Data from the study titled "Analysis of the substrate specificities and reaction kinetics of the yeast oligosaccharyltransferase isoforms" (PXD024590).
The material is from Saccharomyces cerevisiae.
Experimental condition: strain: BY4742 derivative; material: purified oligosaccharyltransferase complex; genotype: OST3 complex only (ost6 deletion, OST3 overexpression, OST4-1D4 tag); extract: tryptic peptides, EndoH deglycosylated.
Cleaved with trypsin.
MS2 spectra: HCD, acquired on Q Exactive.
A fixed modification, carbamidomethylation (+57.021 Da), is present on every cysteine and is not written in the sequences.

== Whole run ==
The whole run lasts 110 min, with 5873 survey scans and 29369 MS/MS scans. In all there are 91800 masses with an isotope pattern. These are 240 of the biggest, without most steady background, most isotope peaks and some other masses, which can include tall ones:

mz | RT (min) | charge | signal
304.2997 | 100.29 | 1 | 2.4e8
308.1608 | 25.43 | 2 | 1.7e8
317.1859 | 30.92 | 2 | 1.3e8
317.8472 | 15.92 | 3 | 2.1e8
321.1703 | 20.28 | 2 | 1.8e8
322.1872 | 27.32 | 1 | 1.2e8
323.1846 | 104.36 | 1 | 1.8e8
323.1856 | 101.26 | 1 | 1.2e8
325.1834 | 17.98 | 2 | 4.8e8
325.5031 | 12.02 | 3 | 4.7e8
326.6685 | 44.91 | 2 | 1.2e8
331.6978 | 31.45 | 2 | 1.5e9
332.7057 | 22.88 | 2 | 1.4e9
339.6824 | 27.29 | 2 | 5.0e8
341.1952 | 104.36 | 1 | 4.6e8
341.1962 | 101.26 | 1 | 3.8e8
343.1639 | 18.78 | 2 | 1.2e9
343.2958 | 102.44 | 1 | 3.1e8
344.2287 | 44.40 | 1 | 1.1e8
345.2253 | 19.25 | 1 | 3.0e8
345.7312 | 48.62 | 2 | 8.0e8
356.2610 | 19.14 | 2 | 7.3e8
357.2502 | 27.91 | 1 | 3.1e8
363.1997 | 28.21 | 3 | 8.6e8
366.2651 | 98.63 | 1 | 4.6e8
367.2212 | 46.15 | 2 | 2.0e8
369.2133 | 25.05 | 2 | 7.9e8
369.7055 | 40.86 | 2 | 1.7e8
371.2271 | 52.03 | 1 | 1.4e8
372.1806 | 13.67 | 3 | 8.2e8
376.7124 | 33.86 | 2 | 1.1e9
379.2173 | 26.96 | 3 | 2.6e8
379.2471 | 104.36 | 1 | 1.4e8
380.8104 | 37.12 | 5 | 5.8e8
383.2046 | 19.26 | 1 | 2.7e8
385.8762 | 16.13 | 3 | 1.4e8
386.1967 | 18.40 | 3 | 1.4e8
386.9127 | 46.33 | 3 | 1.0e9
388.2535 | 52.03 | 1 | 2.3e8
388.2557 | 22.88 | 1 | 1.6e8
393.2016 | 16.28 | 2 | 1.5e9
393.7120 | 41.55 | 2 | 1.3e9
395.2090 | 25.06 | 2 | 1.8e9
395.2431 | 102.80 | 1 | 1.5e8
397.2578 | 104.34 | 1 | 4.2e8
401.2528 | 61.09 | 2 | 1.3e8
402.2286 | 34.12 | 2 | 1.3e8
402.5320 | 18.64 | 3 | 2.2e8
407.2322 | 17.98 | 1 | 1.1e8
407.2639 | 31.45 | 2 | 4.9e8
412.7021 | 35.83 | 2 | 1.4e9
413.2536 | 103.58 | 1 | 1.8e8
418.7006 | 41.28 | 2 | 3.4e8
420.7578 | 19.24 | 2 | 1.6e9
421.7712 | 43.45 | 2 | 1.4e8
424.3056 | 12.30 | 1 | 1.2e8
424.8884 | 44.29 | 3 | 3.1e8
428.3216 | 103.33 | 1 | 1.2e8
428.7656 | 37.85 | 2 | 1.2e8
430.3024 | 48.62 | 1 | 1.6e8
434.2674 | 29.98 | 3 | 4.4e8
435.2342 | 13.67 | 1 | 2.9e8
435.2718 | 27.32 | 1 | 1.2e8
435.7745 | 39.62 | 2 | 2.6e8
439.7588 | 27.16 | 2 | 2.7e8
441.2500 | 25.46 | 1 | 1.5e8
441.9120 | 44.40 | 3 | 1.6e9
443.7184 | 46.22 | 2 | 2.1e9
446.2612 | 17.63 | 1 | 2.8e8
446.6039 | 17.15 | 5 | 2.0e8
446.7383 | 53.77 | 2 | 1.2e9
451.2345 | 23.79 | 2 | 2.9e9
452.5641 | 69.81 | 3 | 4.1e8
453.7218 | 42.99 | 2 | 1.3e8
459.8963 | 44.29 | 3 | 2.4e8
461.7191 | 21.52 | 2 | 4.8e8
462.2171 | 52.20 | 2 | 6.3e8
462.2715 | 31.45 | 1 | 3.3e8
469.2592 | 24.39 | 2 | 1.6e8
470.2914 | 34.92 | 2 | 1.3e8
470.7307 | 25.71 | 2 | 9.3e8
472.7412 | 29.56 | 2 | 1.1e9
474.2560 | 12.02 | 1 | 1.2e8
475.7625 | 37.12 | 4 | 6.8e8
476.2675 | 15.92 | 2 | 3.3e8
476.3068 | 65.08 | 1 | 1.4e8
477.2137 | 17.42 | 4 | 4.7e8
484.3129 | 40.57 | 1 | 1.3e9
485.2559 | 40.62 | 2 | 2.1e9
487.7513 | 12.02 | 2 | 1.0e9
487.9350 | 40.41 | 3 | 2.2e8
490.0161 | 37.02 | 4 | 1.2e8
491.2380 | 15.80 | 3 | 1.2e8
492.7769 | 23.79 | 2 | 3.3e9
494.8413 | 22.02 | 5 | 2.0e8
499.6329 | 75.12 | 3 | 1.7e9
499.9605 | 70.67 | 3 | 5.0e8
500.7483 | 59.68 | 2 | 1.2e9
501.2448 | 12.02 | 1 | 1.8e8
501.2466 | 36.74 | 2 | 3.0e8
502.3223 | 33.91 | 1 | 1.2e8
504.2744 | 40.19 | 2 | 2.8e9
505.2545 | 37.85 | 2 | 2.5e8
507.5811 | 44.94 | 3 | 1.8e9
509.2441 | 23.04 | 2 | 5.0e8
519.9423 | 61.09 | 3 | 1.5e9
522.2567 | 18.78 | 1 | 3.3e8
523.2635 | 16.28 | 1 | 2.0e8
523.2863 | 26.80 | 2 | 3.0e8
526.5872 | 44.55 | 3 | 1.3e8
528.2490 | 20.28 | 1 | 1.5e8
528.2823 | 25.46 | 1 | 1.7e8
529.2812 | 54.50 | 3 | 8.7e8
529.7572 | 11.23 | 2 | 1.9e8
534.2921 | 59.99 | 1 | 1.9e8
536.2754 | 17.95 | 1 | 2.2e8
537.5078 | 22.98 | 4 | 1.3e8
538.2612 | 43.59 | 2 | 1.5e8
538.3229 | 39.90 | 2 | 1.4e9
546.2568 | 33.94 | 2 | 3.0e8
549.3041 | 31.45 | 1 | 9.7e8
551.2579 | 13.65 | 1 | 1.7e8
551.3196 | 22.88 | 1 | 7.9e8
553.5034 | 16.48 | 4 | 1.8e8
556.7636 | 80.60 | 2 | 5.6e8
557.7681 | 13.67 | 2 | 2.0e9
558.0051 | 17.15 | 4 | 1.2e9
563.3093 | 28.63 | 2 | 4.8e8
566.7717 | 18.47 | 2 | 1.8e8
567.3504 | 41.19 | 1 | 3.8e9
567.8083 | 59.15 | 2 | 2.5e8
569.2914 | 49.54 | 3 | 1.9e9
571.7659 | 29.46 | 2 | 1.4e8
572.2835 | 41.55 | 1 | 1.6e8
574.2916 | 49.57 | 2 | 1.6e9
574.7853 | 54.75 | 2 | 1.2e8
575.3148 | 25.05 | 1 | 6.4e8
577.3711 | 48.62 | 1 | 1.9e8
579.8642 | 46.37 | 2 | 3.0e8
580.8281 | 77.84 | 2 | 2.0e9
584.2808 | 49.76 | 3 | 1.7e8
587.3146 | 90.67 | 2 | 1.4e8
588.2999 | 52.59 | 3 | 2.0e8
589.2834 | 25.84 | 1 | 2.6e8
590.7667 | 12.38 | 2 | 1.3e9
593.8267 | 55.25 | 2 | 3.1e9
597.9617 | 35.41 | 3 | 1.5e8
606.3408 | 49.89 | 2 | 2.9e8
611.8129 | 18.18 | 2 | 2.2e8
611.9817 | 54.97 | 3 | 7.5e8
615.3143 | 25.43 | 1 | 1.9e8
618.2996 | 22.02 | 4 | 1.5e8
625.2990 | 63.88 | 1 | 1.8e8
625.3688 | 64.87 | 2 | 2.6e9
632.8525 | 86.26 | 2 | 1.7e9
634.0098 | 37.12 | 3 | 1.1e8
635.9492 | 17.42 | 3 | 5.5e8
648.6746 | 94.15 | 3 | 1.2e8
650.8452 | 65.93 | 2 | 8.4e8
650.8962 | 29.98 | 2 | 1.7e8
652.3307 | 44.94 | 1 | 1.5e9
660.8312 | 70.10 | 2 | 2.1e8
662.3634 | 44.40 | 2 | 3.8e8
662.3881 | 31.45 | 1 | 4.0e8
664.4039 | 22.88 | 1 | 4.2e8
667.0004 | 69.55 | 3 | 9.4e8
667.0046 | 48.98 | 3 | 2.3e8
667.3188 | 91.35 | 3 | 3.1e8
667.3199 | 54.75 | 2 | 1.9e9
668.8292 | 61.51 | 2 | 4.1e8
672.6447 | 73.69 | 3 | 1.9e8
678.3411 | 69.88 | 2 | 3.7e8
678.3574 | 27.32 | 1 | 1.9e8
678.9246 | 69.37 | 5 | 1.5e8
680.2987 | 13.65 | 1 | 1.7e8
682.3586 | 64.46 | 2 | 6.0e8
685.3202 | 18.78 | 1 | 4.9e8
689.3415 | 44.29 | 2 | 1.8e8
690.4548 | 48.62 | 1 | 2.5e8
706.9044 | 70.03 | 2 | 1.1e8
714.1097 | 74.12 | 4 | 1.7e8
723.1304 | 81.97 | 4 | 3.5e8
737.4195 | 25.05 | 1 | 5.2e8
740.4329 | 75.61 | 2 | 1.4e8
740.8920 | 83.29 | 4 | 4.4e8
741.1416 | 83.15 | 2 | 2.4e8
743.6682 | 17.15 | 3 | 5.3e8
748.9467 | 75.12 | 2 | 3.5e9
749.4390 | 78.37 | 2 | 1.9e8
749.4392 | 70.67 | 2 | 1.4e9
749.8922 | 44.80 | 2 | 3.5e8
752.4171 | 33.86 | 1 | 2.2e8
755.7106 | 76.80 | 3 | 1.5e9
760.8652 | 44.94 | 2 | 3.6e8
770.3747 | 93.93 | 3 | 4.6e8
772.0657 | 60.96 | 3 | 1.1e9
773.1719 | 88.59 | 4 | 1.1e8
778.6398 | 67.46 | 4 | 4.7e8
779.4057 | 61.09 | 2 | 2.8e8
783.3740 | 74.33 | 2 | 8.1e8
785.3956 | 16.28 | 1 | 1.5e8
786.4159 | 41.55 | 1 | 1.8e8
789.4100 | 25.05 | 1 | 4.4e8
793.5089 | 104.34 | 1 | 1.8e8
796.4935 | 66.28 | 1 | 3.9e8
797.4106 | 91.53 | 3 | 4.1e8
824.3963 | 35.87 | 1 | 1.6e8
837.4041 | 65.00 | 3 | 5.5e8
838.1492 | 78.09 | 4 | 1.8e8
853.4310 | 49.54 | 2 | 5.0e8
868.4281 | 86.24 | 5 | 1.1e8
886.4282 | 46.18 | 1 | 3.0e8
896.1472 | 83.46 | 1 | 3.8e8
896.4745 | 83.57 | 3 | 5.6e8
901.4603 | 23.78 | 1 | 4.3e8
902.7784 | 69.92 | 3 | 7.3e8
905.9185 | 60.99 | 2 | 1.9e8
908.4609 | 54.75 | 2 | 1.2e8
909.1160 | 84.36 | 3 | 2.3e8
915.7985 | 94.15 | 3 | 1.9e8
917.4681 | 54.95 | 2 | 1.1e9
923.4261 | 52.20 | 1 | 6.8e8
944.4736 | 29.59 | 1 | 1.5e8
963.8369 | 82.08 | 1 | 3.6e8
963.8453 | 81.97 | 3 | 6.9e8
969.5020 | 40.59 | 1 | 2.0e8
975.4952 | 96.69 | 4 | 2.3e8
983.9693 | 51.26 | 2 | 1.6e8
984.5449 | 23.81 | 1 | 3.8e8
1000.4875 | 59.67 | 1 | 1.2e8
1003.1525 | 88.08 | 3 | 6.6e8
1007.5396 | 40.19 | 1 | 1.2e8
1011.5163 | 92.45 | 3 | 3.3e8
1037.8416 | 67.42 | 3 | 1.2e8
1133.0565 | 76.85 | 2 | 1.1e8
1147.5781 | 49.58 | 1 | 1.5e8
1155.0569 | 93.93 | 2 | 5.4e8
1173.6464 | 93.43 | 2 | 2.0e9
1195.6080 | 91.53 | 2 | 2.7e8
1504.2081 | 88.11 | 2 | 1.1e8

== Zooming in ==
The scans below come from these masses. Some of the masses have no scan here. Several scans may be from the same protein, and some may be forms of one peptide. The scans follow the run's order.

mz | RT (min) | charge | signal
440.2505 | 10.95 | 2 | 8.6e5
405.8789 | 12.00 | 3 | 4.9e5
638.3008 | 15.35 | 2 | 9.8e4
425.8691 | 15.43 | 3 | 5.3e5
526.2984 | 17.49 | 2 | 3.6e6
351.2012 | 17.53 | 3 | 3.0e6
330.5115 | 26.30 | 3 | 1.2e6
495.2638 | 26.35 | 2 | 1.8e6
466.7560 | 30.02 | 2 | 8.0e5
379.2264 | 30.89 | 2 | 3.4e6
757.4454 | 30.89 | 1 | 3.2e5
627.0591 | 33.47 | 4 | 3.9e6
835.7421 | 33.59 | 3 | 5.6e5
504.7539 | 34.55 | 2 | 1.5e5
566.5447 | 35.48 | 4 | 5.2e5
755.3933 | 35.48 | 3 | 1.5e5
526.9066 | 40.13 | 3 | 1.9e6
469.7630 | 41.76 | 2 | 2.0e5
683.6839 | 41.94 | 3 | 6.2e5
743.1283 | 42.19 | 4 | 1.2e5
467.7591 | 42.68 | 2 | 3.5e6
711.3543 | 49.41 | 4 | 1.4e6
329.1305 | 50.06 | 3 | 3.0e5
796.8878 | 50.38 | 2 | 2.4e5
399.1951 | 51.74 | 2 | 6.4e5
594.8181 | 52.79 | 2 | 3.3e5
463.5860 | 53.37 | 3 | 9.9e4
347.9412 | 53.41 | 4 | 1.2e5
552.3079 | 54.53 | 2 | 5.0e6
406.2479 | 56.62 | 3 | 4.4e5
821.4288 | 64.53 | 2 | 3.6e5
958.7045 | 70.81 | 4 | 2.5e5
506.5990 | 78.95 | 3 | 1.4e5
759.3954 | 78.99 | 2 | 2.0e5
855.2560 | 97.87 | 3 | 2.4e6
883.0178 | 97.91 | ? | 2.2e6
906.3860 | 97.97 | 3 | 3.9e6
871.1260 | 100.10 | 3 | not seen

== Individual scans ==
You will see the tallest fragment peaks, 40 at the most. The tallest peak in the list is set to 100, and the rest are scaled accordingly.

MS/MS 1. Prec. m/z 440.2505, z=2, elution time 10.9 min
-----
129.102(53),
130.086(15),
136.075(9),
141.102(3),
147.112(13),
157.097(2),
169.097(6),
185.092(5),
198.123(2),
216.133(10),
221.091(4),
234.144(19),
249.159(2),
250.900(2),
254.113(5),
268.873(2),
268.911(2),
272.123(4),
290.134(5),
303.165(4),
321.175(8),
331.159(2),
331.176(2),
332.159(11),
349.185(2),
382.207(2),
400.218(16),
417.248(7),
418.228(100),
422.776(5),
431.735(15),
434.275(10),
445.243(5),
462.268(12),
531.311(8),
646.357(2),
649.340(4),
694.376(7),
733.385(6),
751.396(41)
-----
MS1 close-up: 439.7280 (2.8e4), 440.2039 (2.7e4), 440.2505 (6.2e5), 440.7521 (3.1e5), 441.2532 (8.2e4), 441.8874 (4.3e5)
What each peak is:
ion	m/z
y1-H2O	129.102
y1-NH3	130.086
imm. Y	136.075
y1	147.112
internal PS-CO	157.097
b2-NH3	169.097
internal PS	185.092
y2-H2O	216.133
internal GY	221.091
y2	234.144
internal PSS-H2O	254.113
internal PSS	272.123
y3-H2O	303.165
y3	321.175
b3-H2O	331.176
b3-NH3	332.159
b3	349.185
y4-H2O	400.218
y4	418.228
precursor-NH3(2+)	431.735
a4	434.275
b4-NH3	445.243
b4	462.268
y5	531.311
b6	646.357
y6	694.376
b7	733.385
y7	751.396
Assignment: KGYIPSSK
Assignment confidence: very high, 99%

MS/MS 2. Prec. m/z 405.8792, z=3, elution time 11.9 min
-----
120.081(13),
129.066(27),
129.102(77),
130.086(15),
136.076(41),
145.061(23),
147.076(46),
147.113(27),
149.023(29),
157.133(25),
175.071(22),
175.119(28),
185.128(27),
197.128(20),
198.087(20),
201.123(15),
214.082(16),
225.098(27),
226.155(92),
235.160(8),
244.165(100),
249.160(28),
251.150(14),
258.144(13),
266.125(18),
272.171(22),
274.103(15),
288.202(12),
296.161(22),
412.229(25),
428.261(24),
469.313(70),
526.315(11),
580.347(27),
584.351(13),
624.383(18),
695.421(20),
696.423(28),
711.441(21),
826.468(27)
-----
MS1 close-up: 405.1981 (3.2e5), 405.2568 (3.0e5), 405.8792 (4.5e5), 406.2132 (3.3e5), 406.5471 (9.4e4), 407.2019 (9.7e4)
What each peak is:
ion	m/z
y1-H2O	129.102
y1-NH3	130.086
a2	147.076
y1	147.113
b2	175.071
b3-H2O	214.082
y2-H2O	226.155
y4(2+)	235.160
y2	244.165
internal SAD	274.103
y4	469.313
y5-H2O	580.347
y6	711.441
y7	826.468
Assignment: SSGSADLEPKPK
Assignment confidence: very high, 99%

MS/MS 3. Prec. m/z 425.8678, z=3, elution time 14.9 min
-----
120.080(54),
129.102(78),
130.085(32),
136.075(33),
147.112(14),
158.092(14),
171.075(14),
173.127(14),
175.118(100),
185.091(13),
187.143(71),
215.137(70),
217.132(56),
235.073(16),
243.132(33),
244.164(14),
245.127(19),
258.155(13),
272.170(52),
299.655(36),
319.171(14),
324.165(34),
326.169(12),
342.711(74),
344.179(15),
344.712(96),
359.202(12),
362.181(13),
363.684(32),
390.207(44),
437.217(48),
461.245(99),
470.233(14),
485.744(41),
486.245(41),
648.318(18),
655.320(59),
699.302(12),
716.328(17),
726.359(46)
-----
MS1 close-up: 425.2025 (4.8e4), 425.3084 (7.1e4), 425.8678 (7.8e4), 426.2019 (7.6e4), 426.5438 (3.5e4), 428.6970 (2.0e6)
What each peak is:
ion	m/z
imm. F	120.080
y1-NH3	158.092
b2-CH4SO	171.075
y1	175.118
internal PF-CO	217.132
b2	235.073
internal PF	245.127
y6(2+)	299.655
y3	319.171
y10(3+)	324.165
y8(2+)	363.684
y4	390.207
y9(2+)	437.217
y5	461.245
y10(2+)	485.744
y10(2+) M+1	486.245
y7	655.320
y8	726.359
Assignment: M(+15.99)SAPFAGHAAGSR
Assignment confidence: very high, 99%

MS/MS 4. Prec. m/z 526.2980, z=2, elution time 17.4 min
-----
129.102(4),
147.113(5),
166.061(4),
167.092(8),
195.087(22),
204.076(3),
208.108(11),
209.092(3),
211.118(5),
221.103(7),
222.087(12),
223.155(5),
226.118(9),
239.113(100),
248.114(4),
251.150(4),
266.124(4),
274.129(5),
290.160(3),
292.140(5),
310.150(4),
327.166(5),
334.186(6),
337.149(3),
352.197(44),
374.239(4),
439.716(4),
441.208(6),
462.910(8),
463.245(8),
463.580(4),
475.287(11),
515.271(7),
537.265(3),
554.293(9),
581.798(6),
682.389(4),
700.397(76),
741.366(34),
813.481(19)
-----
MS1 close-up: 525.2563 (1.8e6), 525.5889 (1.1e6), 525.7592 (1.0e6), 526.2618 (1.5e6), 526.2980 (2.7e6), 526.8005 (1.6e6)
What each peak is:
ion	m/z
y1-H2O	129.102
y1	147.113
a2	211.118
b2-H2O	221.103
internal HI-CO	223.155
internal PQ	226.118
b2	239.113
internal HI	251.150
internal PQT	327.166
b3-H2O	334.186
b3	352.197
y3	374.239
internal PQTN	441.208
y4	475.287
internal PQTNL	554.293
y6-H2O	682.389
y6	700.397
y7	813.481
Assignment: THIPQTNLK
Assignment confidence: very high, 99%

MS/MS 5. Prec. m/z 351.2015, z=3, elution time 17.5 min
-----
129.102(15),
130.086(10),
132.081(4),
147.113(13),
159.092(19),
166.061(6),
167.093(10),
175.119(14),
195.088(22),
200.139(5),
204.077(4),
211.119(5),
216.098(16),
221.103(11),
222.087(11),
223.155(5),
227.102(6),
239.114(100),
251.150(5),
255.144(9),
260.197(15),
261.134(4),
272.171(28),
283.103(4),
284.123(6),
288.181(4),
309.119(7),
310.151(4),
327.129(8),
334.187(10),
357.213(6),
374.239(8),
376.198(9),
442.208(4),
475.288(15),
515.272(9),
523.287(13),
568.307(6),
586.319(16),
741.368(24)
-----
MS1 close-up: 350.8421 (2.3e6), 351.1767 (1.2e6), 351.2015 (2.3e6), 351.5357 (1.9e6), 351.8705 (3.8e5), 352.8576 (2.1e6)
The same neutral mass as scan 4, at another charge and at about the same time. Shared peaks include that scan's b2, y1, y3 and y4.
What each peak is:
ion	m/z
y1-H2O	129.102
y1-NH3	130.086
y1	147.113
a2	211.119
internal TN	216.098
b2-H2O	221.103
internal HI-CO	223.155
b2	239.114
internal HI	251.150
y2	260.197
b3-H2O	334.187
y3-NH3	357.213
y3	374.239
y4	475.288
y5-NH3	586.319
Assignment: THIPQTNLK
Assignment confidence: very high, 99%

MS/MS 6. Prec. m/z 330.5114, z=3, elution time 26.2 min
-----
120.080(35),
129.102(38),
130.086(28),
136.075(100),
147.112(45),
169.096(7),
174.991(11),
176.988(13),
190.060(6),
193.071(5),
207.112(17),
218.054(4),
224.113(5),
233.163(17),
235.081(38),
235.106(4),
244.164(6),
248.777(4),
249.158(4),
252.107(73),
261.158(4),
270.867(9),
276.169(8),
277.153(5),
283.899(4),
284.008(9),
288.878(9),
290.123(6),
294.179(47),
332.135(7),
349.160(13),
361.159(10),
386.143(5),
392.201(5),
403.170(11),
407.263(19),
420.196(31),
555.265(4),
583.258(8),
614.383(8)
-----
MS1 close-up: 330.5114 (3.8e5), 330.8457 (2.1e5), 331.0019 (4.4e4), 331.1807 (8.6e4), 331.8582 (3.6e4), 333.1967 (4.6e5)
What each peak is:
ion	m/z
imm. F	120.080
y1-H2O	129.102
y1-NH3	130.086
imm. Y	136.075
y1	147.112
internal PA	169.096
internal AY-CO	207.112
a2	224.113
internal LF-CO	233.163
b2-NH3	235.081
internal AY	235.106
b2	252.107
internal LF	261.158
y2-H2O	276.169
y2-NH3	277.153
y2	294.179
b3-NH3	332.135
b3	349.160
a4	392.201
b4-NH3	403.170
y3	407.263
b4	420.196
a5	555.265
b5	583.258
Assignment: NHPAYLFK
Assignment confidence: very high, 99%

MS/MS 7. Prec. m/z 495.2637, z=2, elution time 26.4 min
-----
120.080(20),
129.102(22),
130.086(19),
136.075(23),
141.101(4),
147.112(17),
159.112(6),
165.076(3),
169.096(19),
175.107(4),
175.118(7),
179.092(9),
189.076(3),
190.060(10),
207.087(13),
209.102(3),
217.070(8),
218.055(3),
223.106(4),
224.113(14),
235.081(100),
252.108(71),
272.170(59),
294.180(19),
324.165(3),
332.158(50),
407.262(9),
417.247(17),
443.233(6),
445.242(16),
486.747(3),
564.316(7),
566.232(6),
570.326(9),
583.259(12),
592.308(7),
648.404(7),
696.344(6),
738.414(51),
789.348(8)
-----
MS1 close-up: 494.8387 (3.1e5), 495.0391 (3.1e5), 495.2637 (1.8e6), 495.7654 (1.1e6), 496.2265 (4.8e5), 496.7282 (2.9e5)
The same neutral mass as scan 6, in a different charge state and at about the same time. Shared peaks include that scan's b2, b5, y1, y2 and y3.
What each peak is:
ion	m/z
imm. F	120.080
y1-H2O	129.102
y1-NH3	130.086
imm. Y	136.075
internal PA-CO	141.101
y1	147.112
internal PA	169.096
a2	224.113
b2-NH3	235.081
b2	252.108
y2	294.180
internal PAY	332.158
y3	407.262
internal PAYL	445.242
precursor-NH3(2+)	486.747
b5-NH3	566.232
y4	570.326
b5	583.259
internal PAYLF	592.308
b6	696.344
y6	738.414
Assignment: NHPAYLFK
Assignment confidence: very high, 99%

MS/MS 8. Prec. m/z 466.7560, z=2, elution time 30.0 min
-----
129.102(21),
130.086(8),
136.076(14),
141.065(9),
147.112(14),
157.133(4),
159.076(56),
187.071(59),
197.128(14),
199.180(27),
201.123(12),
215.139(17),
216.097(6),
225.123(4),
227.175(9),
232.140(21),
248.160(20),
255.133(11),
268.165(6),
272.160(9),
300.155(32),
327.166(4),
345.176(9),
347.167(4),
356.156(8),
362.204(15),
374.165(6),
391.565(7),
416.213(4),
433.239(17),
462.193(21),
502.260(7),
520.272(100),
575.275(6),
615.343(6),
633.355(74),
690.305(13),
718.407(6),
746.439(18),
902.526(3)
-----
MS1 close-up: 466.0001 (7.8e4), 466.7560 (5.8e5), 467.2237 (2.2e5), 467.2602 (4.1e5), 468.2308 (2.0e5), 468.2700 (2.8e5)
What each peak is:
ion	m/z
y1-H2O	129.102
y1-NH3	130.086
y1	147.112
a2	159.076
b2	187.071
internal LL-CO	199.180
internal LS	201.123
internal NT	216.097
internal LL	227.175
y2	248.160
a3	272.160
b3	300.155
y3-NH3	345.176
y3	362.204
internal SANT	374.165
y4-NH3	416.213
y4	433.239
y5-H2O	502.260
y5	520.272
y6-H2O	615.343
y6	633.355
y7	746.439
Assignment: DALLSANTK
Assignment confidence: very high, 99%
Likely interfering peptide: EIDIDDGR, charge 2, m/z 466.72; its peaks: y2 232.140, y3 347.167, y4 462.193, y5 575.275, y6 690.305

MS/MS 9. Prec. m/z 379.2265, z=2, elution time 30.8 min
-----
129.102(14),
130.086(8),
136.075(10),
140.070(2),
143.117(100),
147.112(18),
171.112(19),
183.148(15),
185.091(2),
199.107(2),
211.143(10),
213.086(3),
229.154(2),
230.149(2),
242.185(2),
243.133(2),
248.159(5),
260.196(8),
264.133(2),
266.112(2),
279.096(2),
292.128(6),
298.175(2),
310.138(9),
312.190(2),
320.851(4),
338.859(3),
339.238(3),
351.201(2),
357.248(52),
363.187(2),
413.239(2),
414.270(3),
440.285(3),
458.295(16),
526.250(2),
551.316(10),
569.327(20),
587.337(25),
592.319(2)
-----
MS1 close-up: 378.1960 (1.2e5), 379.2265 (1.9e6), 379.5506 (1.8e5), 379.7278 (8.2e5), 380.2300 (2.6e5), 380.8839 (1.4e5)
What each peak is:
ion	m/z
y1-H2O	129.102
y1-NH3	130.086
a2	143.117
y1	147.112
b2	171.112
internal PL-CO	183.148
internal TP	199.107
internal PL	211.143
y2-H2O	242.185
internal LE	243.133
y2	260.196
internal TPL	312.190
y3-H2O	339.238
y3	357.248
y4-H2O	440.285
y4	458.295
y5-H2O	569.327
y5	587.337
Assignment: GLETPLK
Assignment confidence: very high, 99%

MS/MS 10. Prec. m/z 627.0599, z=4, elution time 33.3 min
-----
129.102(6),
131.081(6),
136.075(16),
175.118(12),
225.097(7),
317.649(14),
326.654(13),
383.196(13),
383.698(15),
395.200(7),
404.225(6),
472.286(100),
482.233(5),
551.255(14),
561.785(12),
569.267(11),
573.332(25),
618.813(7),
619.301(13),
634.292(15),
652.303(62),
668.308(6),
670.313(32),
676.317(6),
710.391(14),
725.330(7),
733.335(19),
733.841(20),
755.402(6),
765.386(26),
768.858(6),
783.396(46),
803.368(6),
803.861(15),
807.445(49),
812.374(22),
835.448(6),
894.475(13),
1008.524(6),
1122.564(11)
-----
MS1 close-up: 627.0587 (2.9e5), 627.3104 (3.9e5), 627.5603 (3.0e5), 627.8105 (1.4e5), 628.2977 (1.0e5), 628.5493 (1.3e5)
What each peak is:
ion	m/z
y1	175.118
b2	225.097
b7-H2O(2+)	326.654
b8-H2O(2+)	383.196
b4	395.200
y7(2+)	404.225
y4	472.286
b5	482.233
b6-H2O	551.255
y10(2+)	561.785
b6	569.267
y5	573.332
y11(2+)	619.301
b7-H2O	652.303
b7	670.313
y12(2+)	676.317
y6	710.391
y13(2+)	733.335
y13(2+) M+1	733.841
a8	755.402
b8-H2O	765.386
y14(2+)	768.858
b8	783.396
y15-H2O(2+)	803.368
y15-NH3(2+)	803.861
y7	807.445
y15(2+)	812.374
y8	894.475
y9	1008.524
y10	1122.564
Assignment: HSGISSTLVSANNDNNSPHTPVTR
Assignment confidence: very high, 99%

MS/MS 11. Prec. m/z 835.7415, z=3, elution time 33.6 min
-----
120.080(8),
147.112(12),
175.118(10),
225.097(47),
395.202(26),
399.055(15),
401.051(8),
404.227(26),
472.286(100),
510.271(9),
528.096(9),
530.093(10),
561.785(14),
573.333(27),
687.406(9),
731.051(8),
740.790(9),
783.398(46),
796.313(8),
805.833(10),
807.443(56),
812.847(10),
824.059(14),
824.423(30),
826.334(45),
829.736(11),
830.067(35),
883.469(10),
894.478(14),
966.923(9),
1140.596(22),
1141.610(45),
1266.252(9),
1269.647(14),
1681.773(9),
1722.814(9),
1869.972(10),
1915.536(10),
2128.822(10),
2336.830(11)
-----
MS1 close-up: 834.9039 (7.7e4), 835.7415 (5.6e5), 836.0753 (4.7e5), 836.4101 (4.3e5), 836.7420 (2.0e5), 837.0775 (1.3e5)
The same neutral mass as scan 10, at another charge and at about the same time. Recurring here: scan 10's b8, y1, y4, y5, y7, y7(2+), y8 and y10(2+).
What each peak is:
ion	m/z
y1	175.118
b2	225.097
b4	395.202
y7(2+)	404.227
y4	472.286
y10(2+)	561.785
y5	573.333
b8	783.398
y7	807.443
precursor-H2O(3+)	829.736
precursor-NH3(3+)	830.067
y8	894.478
y16	1722.814
Assignment: HSGISSTLVSANNDNNSPHTPVTR
Assignment confidence: high, 90%

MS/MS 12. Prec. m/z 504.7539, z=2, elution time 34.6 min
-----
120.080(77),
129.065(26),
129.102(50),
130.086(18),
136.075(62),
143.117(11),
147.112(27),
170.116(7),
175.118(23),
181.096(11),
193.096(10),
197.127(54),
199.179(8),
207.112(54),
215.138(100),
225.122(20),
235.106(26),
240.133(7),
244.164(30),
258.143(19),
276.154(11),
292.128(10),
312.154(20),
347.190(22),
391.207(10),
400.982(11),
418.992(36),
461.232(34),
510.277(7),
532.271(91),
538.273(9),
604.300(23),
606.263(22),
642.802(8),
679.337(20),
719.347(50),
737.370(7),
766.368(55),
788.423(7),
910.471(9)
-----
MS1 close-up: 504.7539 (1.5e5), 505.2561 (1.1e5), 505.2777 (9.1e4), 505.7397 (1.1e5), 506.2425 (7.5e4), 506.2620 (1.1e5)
What each peak is:
ion	m/z
imm. F	120.080
y1-H2O	129.102
y1-NH3	130.086
y1	147.112
internal SF-CO	207.112
a2	215.138
b2-H2O	225.122
internal SF	235.106
y2-H2O	258.143
y2	276.154
b3-H2O	312.154
y3	347.190
y4	461.232
y5	532.271
y6	679.337
y7	766.368
Assignment: EISFANAEK
Assignment confidence: very high, 99%

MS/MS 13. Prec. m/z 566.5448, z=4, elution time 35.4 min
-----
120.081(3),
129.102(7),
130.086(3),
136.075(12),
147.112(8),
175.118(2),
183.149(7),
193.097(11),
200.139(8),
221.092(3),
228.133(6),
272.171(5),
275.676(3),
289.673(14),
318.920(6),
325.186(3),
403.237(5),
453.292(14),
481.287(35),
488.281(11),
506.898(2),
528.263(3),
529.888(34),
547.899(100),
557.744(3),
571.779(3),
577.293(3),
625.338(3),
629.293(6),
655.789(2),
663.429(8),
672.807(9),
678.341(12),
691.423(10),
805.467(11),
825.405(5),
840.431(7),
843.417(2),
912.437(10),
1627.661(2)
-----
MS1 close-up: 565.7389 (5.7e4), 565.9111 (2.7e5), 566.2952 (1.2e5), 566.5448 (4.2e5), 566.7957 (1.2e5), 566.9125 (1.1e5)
What each peak is:
ion	m/z
y1-H2O	129.102
y1-NH3	130.086
y1	147.112
b6(2+)	289.673
internal PLN	325.186
b8(2+)	403.237
a5	453.292
b5	481.287
y5	488.281
y10(2+)	528.263
y11(2+)	571.779
y6	625.338
y12(2+)	629.293
a7	663.429
y13(2+)	672.807
b7	691.423
b8	805.467
y8	840.431
Assignment: GRVPAPLNLSDSNTNTHGGNIK isolated at M+1
Assignment confidence: very high, 99%

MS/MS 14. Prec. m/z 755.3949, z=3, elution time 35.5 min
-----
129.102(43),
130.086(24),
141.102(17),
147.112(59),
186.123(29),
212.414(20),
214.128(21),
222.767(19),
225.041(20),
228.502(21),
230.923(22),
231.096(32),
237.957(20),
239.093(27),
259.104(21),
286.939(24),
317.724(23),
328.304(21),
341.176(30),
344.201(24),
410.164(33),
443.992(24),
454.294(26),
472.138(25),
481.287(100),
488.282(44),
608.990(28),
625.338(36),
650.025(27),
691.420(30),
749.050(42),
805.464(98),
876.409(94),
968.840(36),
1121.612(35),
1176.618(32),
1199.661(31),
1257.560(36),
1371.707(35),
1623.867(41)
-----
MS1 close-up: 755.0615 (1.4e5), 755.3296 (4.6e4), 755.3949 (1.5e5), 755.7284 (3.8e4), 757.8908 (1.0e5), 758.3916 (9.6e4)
What each peak is:
ion	m/z
y1-H2O	129.102
y1-NH3	130.086
y1	147.112
b2	214.128
b5	481.287
y5	488.282
y6	625.338
b7	691.420
precursor-NH3(3+)	749.050
b8	805.464
y12	1257.560
Assignment: GRVPAPLNLSDSNTNTHGGNIK isolated at M+2
Assignment confidence: high, 90%

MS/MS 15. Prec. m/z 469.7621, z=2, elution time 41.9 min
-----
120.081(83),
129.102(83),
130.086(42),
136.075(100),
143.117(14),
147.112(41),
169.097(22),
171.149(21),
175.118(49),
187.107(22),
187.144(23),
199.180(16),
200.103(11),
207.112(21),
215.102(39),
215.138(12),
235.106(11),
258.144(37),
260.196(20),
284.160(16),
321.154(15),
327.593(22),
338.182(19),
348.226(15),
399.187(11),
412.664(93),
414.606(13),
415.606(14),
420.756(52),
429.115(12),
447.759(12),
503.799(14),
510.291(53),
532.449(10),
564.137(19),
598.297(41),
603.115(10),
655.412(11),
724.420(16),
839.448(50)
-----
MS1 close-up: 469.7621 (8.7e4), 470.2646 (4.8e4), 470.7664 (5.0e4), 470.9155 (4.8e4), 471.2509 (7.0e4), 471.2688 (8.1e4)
What each peak is:
ion	m/z
y1-H2O	129.102
y1-NH3	130.086
imm. Y	136.075
y1	147.112
a2	187.107
b2	215.102
y2	260.196
y4	510.291
y6	724.420
y7	839.448
Assignment: VDTISYIK
Assignment confidence: high, 90%

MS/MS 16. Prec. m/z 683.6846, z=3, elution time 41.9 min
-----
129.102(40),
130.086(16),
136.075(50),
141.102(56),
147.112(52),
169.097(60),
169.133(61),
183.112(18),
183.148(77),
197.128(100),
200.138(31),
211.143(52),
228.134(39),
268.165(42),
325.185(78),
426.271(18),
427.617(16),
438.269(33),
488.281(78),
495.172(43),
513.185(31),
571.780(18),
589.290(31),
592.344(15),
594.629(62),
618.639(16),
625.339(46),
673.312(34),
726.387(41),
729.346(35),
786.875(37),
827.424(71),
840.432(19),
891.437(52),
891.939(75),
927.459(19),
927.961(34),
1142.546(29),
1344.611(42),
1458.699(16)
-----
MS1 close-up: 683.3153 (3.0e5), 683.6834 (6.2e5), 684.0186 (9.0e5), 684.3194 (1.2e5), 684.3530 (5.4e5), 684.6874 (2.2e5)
What each peak is:
ion	m/z
y1-H2O	129.102
y1-NH3	130.086
y1	147.112
a2	169.133
b2	197.128
b3	268.165
internal PLN	325.185
internal PLNL	438.269
y5	488.281
y11(2+)	571.780
b6	592.344
y17(3+)	594.629
y6	625.339
y7	726.387
y14(2+)	729.346
y8	840.432
y17(2+)	891.437
y17(2+) M+1	891.939
y11	1142.546
y13	1344.611
Assignment: VPAPLNLSDSNTNTHGGNIK
Assignment confidence: very high, 99%

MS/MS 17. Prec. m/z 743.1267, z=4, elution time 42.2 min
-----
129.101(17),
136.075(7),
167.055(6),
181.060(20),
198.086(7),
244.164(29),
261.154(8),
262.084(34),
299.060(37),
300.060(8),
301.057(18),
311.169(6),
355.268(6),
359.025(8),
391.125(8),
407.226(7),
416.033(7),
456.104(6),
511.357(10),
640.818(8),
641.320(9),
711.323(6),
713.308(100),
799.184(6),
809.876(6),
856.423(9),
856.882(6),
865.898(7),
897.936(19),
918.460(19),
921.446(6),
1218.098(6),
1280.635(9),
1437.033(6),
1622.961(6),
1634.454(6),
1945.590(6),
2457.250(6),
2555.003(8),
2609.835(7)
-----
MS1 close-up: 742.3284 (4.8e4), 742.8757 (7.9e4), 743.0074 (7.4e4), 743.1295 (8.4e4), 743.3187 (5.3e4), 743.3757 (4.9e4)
What each peak is:
ion	m/z
y1-H2O	129.101
imm. Y	136.075
b3	355.268
b5	511.357
y11(2+)	640.818
y11(2+) M+1	641.320
y16(2+)	897.936
y8	918.460
y11	1280.635
Assignment: KLLGVDM(+15.99)QSSVDTGLQPQHPHYVSTSK isolated at M+1
Assignment confidence: low, 60%

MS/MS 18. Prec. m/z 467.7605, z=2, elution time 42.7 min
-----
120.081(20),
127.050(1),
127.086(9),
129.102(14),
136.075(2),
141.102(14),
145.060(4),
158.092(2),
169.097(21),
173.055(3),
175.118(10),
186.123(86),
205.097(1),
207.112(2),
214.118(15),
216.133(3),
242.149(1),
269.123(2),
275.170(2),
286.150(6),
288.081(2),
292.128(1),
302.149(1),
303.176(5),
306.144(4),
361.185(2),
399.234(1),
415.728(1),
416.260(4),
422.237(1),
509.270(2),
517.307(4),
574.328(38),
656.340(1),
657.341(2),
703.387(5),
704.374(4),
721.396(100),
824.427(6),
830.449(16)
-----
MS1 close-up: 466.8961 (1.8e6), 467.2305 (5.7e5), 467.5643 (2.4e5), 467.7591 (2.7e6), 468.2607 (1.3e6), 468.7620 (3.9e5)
What each peak is:
ion	m/z
imm. F	120.081
y1-NH3	158.092
y1	175.118
a2	186.123
internal FG	205.097
b2	214.118
internal LQ	242.149
y2-NH3	286.150
y2	303.176
internal FGT	306.144
b3	361.185
y3-NH3	399.234
y3	416.260
y4	517.307
y5	574.328
y6-H2O	703.387
y6-NH3	704.374
y6	721.396
Assignment: NVFGTLQR
Assignment confidence: very high, 99%

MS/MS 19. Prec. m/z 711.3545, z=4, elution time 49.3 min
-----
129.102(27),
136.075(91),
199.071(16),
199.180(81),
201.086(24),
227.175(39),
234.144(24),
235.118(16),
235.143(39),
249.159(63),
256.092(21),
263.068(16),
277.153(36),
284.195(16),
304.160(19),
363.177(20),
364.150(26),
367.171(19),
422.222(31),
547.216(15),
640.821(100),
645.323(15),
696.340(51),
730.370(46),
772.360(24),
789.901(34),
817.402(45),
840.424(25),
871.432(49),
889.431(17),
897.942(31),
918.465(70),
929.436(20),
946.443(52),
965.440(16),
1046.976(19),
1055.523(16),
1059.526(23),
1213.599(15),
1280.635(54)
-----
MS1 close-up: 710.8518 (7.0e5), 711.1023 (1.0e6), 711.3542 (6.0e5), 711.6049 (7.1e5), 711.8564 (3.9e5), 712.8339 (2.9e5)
What each peak is:
ion	m/z
y1-H2O	129.102
imm. Y	136.075
a2	199.180
b2	227.175
y2	234.144
internal HP	235.118
internal DM(+15.99)	263.068
b3	284.195
internal PQH	363.177
y4	422.222
y11(2+)	640.821
b6	645.323
y12-NH3(2+)	696.340
y14(2+)	789.901
y15(2+)	840.424
y16-NH3(2+)	889.431
y16(2+)	897.942
y8	918.465
b9-H2O	929.436
y9	1055.523
y11	1280.635
Assignment: LLGVDM(+15.99)QSSVDTGLQPQHPHYVSTSK isolated at M+2
Assignment confidence: high, 90%

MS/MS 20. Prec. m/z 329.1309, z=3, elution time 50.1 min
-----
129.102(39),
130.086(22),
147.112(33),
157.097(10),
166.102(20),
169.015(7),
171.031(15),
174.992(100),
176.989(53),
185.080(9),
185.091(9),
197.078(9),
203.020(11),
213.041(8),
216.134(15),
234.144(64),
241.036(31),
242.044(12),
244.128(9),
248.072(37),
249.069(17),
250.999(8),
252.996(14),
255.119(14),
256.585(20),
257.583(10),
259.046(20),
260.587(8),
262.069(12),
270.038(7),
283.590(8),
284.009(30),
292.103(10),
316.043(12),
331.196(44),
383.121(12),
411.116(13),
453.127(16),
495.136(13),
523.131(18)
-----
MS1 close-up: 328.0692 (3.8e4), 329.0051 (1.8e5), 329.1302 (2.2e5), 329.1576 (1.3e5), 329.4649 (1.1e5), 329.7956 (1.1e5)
What each peak is: no ion series assigned
Assignment: unknown

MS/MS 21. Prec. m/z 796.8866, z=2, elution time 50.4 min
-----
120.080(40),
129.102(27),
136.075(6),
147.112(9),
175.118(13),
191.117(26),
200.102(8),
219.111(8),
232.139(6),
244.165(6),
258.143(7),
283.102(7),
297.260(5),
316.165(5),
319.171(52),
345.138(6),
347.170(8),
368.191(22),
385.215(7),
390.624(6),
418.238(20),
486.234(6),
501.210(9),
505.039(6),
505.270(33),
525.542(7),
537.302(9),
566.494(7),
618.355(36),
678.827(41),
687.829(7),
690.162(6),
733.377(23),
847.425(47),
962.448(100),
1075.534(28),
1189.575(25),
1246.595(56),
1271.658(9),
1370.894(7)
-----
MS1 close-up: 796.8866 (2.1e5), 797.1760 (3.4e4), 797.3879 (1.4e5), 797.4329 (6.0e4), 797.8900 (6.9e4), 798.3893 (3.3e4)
What each peak is:
ion	m/z
imm. F	120.080
y1	175.118
a2	191.117
internal AQ	200.102
b2	219.111
y2	232.139
y3	319.171
b3	347.170
y4	418.238
b5-NH3	501.210
y5	505.270
y6	618.355
y13-H2O(2+)	678.827
y13(2+)	687.829
y7	733.377
y8	847.425
y9	962.448
y10	1075.534
y11	1189.575
y12	1246.595
Assignment: FAQGNIDNDLSVSGR
Assignment confidence: very high, 99%

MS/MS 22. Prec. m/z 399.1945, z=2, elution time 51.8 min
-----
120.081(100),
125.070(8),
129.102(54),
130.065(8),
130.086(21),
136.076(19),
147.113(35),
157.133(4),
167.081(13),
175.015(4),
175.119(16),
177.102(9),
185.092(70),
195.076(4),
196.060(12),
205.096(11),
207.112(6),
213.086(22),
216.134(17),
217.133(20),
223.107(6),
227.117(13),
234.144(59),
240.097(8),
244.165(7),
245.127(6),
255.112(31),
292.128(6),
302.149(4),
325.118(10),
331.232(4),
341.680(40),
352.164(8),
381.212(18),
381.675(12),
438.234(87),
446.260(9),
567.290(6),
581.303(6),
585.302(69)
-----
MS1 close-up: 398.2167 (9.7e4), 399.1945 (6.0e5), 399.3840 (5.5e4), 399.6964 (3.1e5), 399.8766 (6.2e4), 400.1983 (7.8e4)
What each peak is:
ion	m/z
imm. F	120.081
y1-H2O	129.102
y1-NH3	130.086
y1	147.113
internal FG-CO	177.102
a2	185.092
b2-H2O	195.076
internal FG	205.096
b2	213.086
y2-H2O	216.134
internal PF-CO	217.133
y2	234.144
internal PF	245.127
internal GFS	292.128
internal PFG	302.149
y6(2+)	341.680
internal FGF	352.164
y3	381.212
y4	438.234
y5-H2O	567.290
y5	585.302
Assignment: DPFGFSK
Assignment confidence: very high, 99%

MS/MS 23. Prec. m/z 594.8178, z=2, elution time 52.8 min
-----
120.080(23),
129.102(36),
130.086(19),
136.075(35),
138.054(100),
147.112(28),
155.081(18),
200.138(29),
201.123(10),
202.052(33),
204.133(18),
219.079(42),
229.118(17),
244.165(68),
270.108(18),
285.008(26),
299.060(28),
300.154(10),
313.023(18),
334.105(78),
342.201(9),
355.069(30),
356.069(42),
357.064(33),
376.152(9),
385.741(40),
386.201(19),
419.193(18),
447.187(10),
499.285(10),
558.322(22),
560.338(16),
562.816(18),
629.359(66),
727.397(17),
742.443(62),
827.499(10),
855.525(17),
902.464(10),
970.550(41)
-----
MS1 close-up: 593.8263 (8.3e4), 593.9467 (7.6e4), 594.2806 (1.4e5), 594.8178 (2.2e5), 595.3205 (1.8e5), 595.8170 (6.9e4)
What each peak is:
ion	m/z
y1-H2O	129.102
y1-NH3	130.086
y1	147.112
b2-CH4SO	155.081
b2	219.079
y2	244.165
b3-CH4SO	270.108
b3	334.105
internal DLL	342.201
internal M(+15.99)DL	376.152
internal LASN	386.201
a4	419.193
b4	447.187
y5	558.322
precursor-CH4SO(2+)	562.816
y6	629.359
y7	742.443
y8	855.525
y9	970.550
Assignment: AM(+15.99)DLLASNLPK
Assignment confidence: very high, 99%

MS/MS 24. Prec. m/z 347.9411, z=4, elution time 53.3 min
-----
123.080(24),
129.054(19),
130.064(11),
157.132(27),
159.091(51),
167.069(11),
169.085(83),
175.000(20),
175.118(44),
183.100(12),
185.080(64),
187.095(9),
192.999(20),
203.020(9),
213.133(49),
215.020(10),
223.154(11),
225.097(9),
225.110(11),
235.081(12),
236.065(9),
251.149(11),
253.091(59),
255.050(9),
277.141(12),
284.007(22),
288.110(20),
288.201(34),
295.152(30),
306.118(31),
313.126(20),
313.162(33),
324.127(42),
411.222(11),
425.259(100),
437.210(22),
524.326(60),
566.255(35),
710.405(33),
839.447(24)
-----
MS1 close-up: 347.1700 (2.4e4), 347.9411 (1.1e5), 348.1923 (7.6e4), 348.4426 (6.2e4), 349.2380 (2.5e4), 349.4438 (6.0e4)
What each peak is:
ion	m/z
imm. W	159.091
y1	175.118
y3(2+)	213.133
y2	288.201
internal DHA	324.127
y6-H2O(2+)	411.222
y3	425.259
b4	437.210
y4	524.326
y5	710.405
y6	839.447
Assignment: LDHALEWVHLR
Assignment confidence: very high, 99%

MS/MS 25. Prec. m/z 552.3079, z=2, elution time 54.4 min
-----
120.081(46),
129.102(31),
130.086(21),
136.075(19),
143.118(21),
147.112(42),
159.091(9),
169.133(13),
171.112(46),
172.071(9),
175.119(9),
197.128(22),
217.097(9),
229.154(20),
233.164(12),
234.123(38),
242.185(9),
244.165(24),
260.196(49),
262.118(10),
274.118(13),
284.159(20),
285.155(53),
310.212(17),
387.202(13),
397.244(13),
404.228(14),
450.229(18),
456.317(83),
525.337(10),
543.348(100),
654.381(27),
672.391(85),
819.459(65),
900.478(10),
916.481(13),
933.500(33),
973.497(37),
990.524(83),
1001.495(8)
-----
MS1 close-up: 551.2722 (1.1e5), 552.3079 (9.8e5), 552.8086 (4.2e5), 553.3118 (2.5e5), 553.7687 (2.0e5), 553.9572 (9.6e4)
What each peak is:
ion	m/z
imm. F	120.081
y1-H2O	129.102
y1-NH3	130.086
a2	143.118
y1	147.112
internal PV-CO	169.133
b2	171.112
internal GN	172.071
internal PV	197.128
internal NF-CO	234.123
y2-H2O	242.185
y2	260.196
internal NF	262.118
internal SPV	284.159
b3	285.155
internal PVL	310.212
internal SPVL	397.244
y4	456.317
y5-H2O	525.337
y5	543.348
y6-H2O	654.381
y6	672.391
y7	819.459
y8-NH3	916.481
y8	933.500
y9-NH3	973.497
y9	990.524
Assignment: LGNFESPVLK
Assignment confidence: very high, 99%

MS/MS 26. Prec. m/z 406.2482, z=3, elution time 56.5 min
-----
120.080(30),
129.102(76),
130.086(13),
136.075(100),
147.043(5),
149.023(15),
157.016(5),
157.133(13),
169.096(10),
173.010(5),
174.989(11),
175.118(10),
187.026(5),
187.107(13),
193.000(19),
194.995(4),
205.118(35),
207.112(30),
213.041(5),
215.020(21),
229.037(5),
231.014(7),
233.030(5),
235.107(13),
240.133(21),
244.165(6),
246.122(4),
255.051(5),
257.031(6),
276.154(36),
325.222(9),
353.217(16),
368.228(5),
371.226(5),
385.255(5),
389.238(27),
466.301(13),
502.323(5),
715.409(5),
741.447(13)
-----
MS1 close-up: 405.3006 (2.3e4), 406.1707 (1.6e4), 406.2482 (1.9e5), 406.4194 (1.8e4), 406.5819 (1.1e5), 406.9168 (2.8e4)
What each peak is: no ion series assigned
Assignment: no reliable match

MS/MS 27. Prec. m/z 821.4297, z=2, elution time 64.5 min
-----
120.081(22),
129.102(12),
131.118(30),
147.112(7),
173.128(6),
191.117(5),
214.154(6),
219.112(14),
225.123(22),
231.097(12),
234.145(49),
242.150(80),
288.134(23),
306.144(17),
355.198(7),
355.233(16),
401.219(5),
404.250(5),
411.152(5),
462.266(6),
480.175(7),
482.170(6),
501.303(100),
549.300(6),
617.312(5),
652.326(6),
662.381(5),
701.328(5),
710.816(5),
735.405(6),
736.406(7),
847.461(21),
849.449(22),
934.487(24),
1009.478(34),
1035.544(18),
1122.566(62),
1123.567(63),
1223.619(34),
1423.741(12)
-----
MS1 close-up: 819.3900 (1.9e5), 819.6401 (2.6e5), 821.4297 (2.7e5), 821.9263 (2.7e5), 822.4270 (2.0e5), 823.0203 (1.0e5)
What each peak is:
ion	m/z
imm. F	120.081
a2	191.117
b2	219.112
b3-H2O	288.134
b3	306.144
b4-H2O	401.219
y4	462.266
y5	549.300
y6	662.381
y8	847.461
y9	934.487
y10	1035.544
y11	1122.566
y11 M+1	1123.567
y12	1223.619
y14	1423.741
Assignment: AFSITSTSGQLSSLSR
Assignment confidence: very high, 99%

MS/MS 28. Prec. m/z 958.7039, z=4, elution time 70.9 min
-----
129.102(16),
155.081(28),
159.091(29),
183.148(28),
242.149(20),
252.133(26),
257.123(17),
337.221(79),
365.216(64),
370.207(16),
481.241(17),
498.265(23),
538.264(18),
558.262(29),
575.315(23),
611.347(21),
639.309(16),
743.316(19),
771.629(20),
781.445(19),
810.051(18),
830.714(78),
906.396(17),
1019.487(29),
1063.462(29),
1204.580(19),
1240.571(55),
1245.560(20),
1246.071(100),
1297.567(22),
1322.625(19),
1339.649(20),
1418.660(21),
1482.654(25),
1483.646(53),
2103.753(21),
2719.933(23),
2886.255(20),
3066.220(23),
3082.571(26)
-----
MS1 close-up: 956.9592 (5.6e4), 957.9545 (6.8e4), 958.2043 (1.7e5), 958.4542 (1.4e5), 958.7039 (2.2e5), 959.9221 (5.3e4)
What each peak is:
ion	m/z
y1-H2O	129.102
b2	242.149
internal PGP	252.133
internal QAG	257.123
internal PGPL	365.216
b4	370.207
b5-NH3	481.241
b5	498.265
y4	538.264
y5-CH4SO	575.315
b6	611.347
y5	639.309
b8	781.445
y23(3+)	830.714
y19(2+)	1063.462
b12	1240.571
y23(2+)	1245.560
y23(2+) M+1	1246.071
b13-NH3	1322.625
b13	1339.649
b14-H2O	1418.660
y13	1482.654
y13 M+1	1483.646
Assignment: IQAGQLGLDDNDVPGPLPDTDSKPSSQSQNDTPM(+15.99)FK isolated at M+3
Assignment confidence: high, 85%

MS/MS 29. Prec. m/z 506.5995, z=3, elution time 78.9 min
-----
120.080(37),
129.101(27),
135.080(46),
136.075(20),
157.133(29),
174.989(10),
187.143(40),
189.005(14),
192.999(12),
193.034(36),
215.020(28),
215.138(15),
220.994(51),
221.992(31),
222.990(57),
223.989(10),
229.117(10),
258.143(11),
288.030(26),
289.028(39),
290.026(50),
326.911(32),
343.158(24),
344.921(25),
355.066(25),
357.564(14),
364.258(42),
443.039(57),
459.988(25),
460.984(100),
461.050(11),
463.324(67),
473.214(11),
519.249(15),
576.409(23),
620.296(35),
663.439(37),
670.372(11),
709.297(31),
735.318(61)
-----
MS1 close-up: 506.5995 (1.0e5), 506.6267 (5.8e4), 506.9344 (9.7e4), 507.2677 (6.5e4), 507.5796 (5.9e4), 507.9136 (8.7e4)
What each peak is:
ion	m/z
a2	187.143
b2	215.138
y4	519.249
y5	620.296
b6	670.372
y6	735.318
Assignment: TLIDNLIDTSEQR
Assignment confidence: high, 90%

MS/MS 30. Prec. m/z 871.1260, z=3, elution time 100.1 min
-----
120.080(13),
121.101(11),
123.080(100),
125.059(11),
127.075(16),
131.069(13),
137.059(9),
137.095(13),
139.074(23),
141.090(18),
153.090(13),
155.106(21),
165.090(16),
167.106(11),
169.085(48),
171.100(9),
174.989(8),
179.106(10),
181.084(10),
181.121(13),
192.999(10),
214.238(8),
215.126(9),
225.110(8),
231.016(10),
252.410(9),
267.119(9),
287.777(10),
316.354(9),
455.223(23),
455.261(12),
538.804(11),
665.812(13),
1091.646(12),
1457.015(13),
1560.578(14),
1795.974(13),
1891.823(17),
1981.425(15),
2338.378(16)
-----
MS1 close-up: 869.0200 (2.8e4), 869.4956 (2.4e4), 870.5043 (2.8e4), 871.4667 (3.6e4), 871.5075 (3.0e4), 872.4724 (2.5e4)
What each peak is: no ion series assigned
Assignment: no reliable match

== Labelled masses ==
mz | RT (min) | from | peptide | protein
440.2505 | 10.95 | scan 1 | KGYIPSSK | POM34
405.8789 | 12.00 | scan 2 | SSGSADLEPKPK | NTE1
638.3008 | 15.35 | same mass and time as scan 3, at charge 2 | M(+15.99)SAPFAGHAAGSR | RMD8
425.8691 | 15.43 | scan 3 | M(+15.99)SAPFAGHAAGSR | RMD8
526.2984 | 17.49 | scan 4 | THIPQTNLK | POM34
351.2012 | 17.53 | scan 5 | THIPQTNLK | POM34
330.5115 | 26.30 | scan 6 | NHPAYLFK | POM34
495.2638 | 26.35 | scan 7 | NHPAYLFK | POM34
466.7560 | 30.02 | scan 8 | DALLSANTK | DIG1
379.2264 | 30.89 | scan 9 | GLETPLK | POM34
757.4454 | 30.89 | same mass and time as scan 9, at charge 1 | GLETPLK | POM34
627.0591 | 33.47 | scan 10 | HSGISSTLVSANNDNNSPHTPVTR | POM34
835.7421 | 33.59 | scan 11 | HSGISSTLVSANNDNNSPHTPVTR | POM34
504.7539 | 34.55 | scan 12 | EISFANAEK | YGL140C
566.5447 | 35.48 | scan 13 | GRVPAPLNLSDSNTNTHGGNIK isolated at M+1 | DIG1
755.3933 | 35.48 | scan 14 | GRVPAPLNLSDSNTNTHGGNIK isolated at M+2 | DIG1
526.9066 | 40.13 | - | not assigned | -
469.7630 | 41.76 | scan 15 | VDTISYIK | RSN1
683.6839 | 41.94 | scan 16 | VPAPLNLSDSNTNTHGGNIK | DIG1
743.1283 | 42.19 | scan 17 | KLLGVDM(+15.99)QSSVDTGLQPQHPHYVSTSK isolated at M+1 (uncertain) | POM34, if the peptide is right
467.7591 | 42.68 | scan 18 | NVFGTLQR | POM34
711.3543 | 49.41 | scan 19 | LLGVDM(+15.99)QSSVDTGLQPQHPHYVSTSK isolated at M+2 | POM34
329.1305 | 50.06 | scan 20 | not assigned | -
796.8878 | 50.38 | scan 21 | FAQGNIDNDLSVSGR | TOM40
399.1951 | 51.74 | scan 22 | DPFGFSK | RSN1
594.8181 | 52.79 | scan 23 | AM(+15.99)DLLASNLPK | RSN1
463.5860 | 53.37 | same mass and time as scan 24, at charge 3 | LDHALEWVHLR | NTE1
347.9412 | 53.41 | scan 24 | LDHALEWVHLR | NTE1
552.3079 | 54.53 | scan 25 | LGNFESPVLK | POM34
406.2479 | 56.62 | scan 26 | not assigned | -
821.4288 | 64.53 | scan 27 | AFSITSTSGQLSSLSR | YGL140C
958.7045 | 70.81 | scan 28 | IQAGQLGLDDNDVPGPLPDTDSKPSSQSQNDTPM(+15.99)FK isolated at M+3 | POM34
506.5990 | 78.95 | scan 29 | TLIDNLIDTSEQR | RMD8
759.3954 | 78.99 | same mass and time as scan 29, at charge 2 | TLIDNLIDTSEQR | RMD8
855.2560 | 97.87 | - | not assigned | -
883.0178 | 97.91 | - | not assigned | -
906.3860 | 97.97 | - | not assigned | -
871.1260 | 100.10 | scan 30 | not assigned | -

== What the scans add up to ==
- Scans 1, 4, 5, 6, 7, 9, 10, 11, 18, 19, 25 and 28: 9 peptides of Nucleoporin POM34 (POM34, Q12445). These scans cover residues 3-48, 167-192, 201-224 and 246-285 of its 299 residues. Scan 17 may belong here too.
- Scans 2 and 24: 2 peptides of Lysophospholipase NTE1 (NTE1, Q04958). These scans cover residues 498-509 and 955-965 of its 1679 residues.
- Scans 3 and 29: 2 peptides of Sporulation protein RMD8 (RMD8, P43620). These scans cover residues 32-44 and 254-266 of its 662 residues.
- Scans 8, 13, 14 and 16: 3 peptides of Down-regulator of invasive growth 1 (DIG1, Q03063). These scans cover residues 99-120 and 326-334 of its 452 residues.
- Scans 12 and 27: 2 peptides of Uncharacterized membrane protein YGL140C (YGL140C, P53120). These scans cover residues 337-345 and 1165-1180 of its 1219 residues.
- Scans 15, 22 and 23: 3 peptides of Uncharacterized protein RSN1 (RSN1, Q03516). These scans cover residues 302-309, 514-524 and 874-880 of its 953 residues.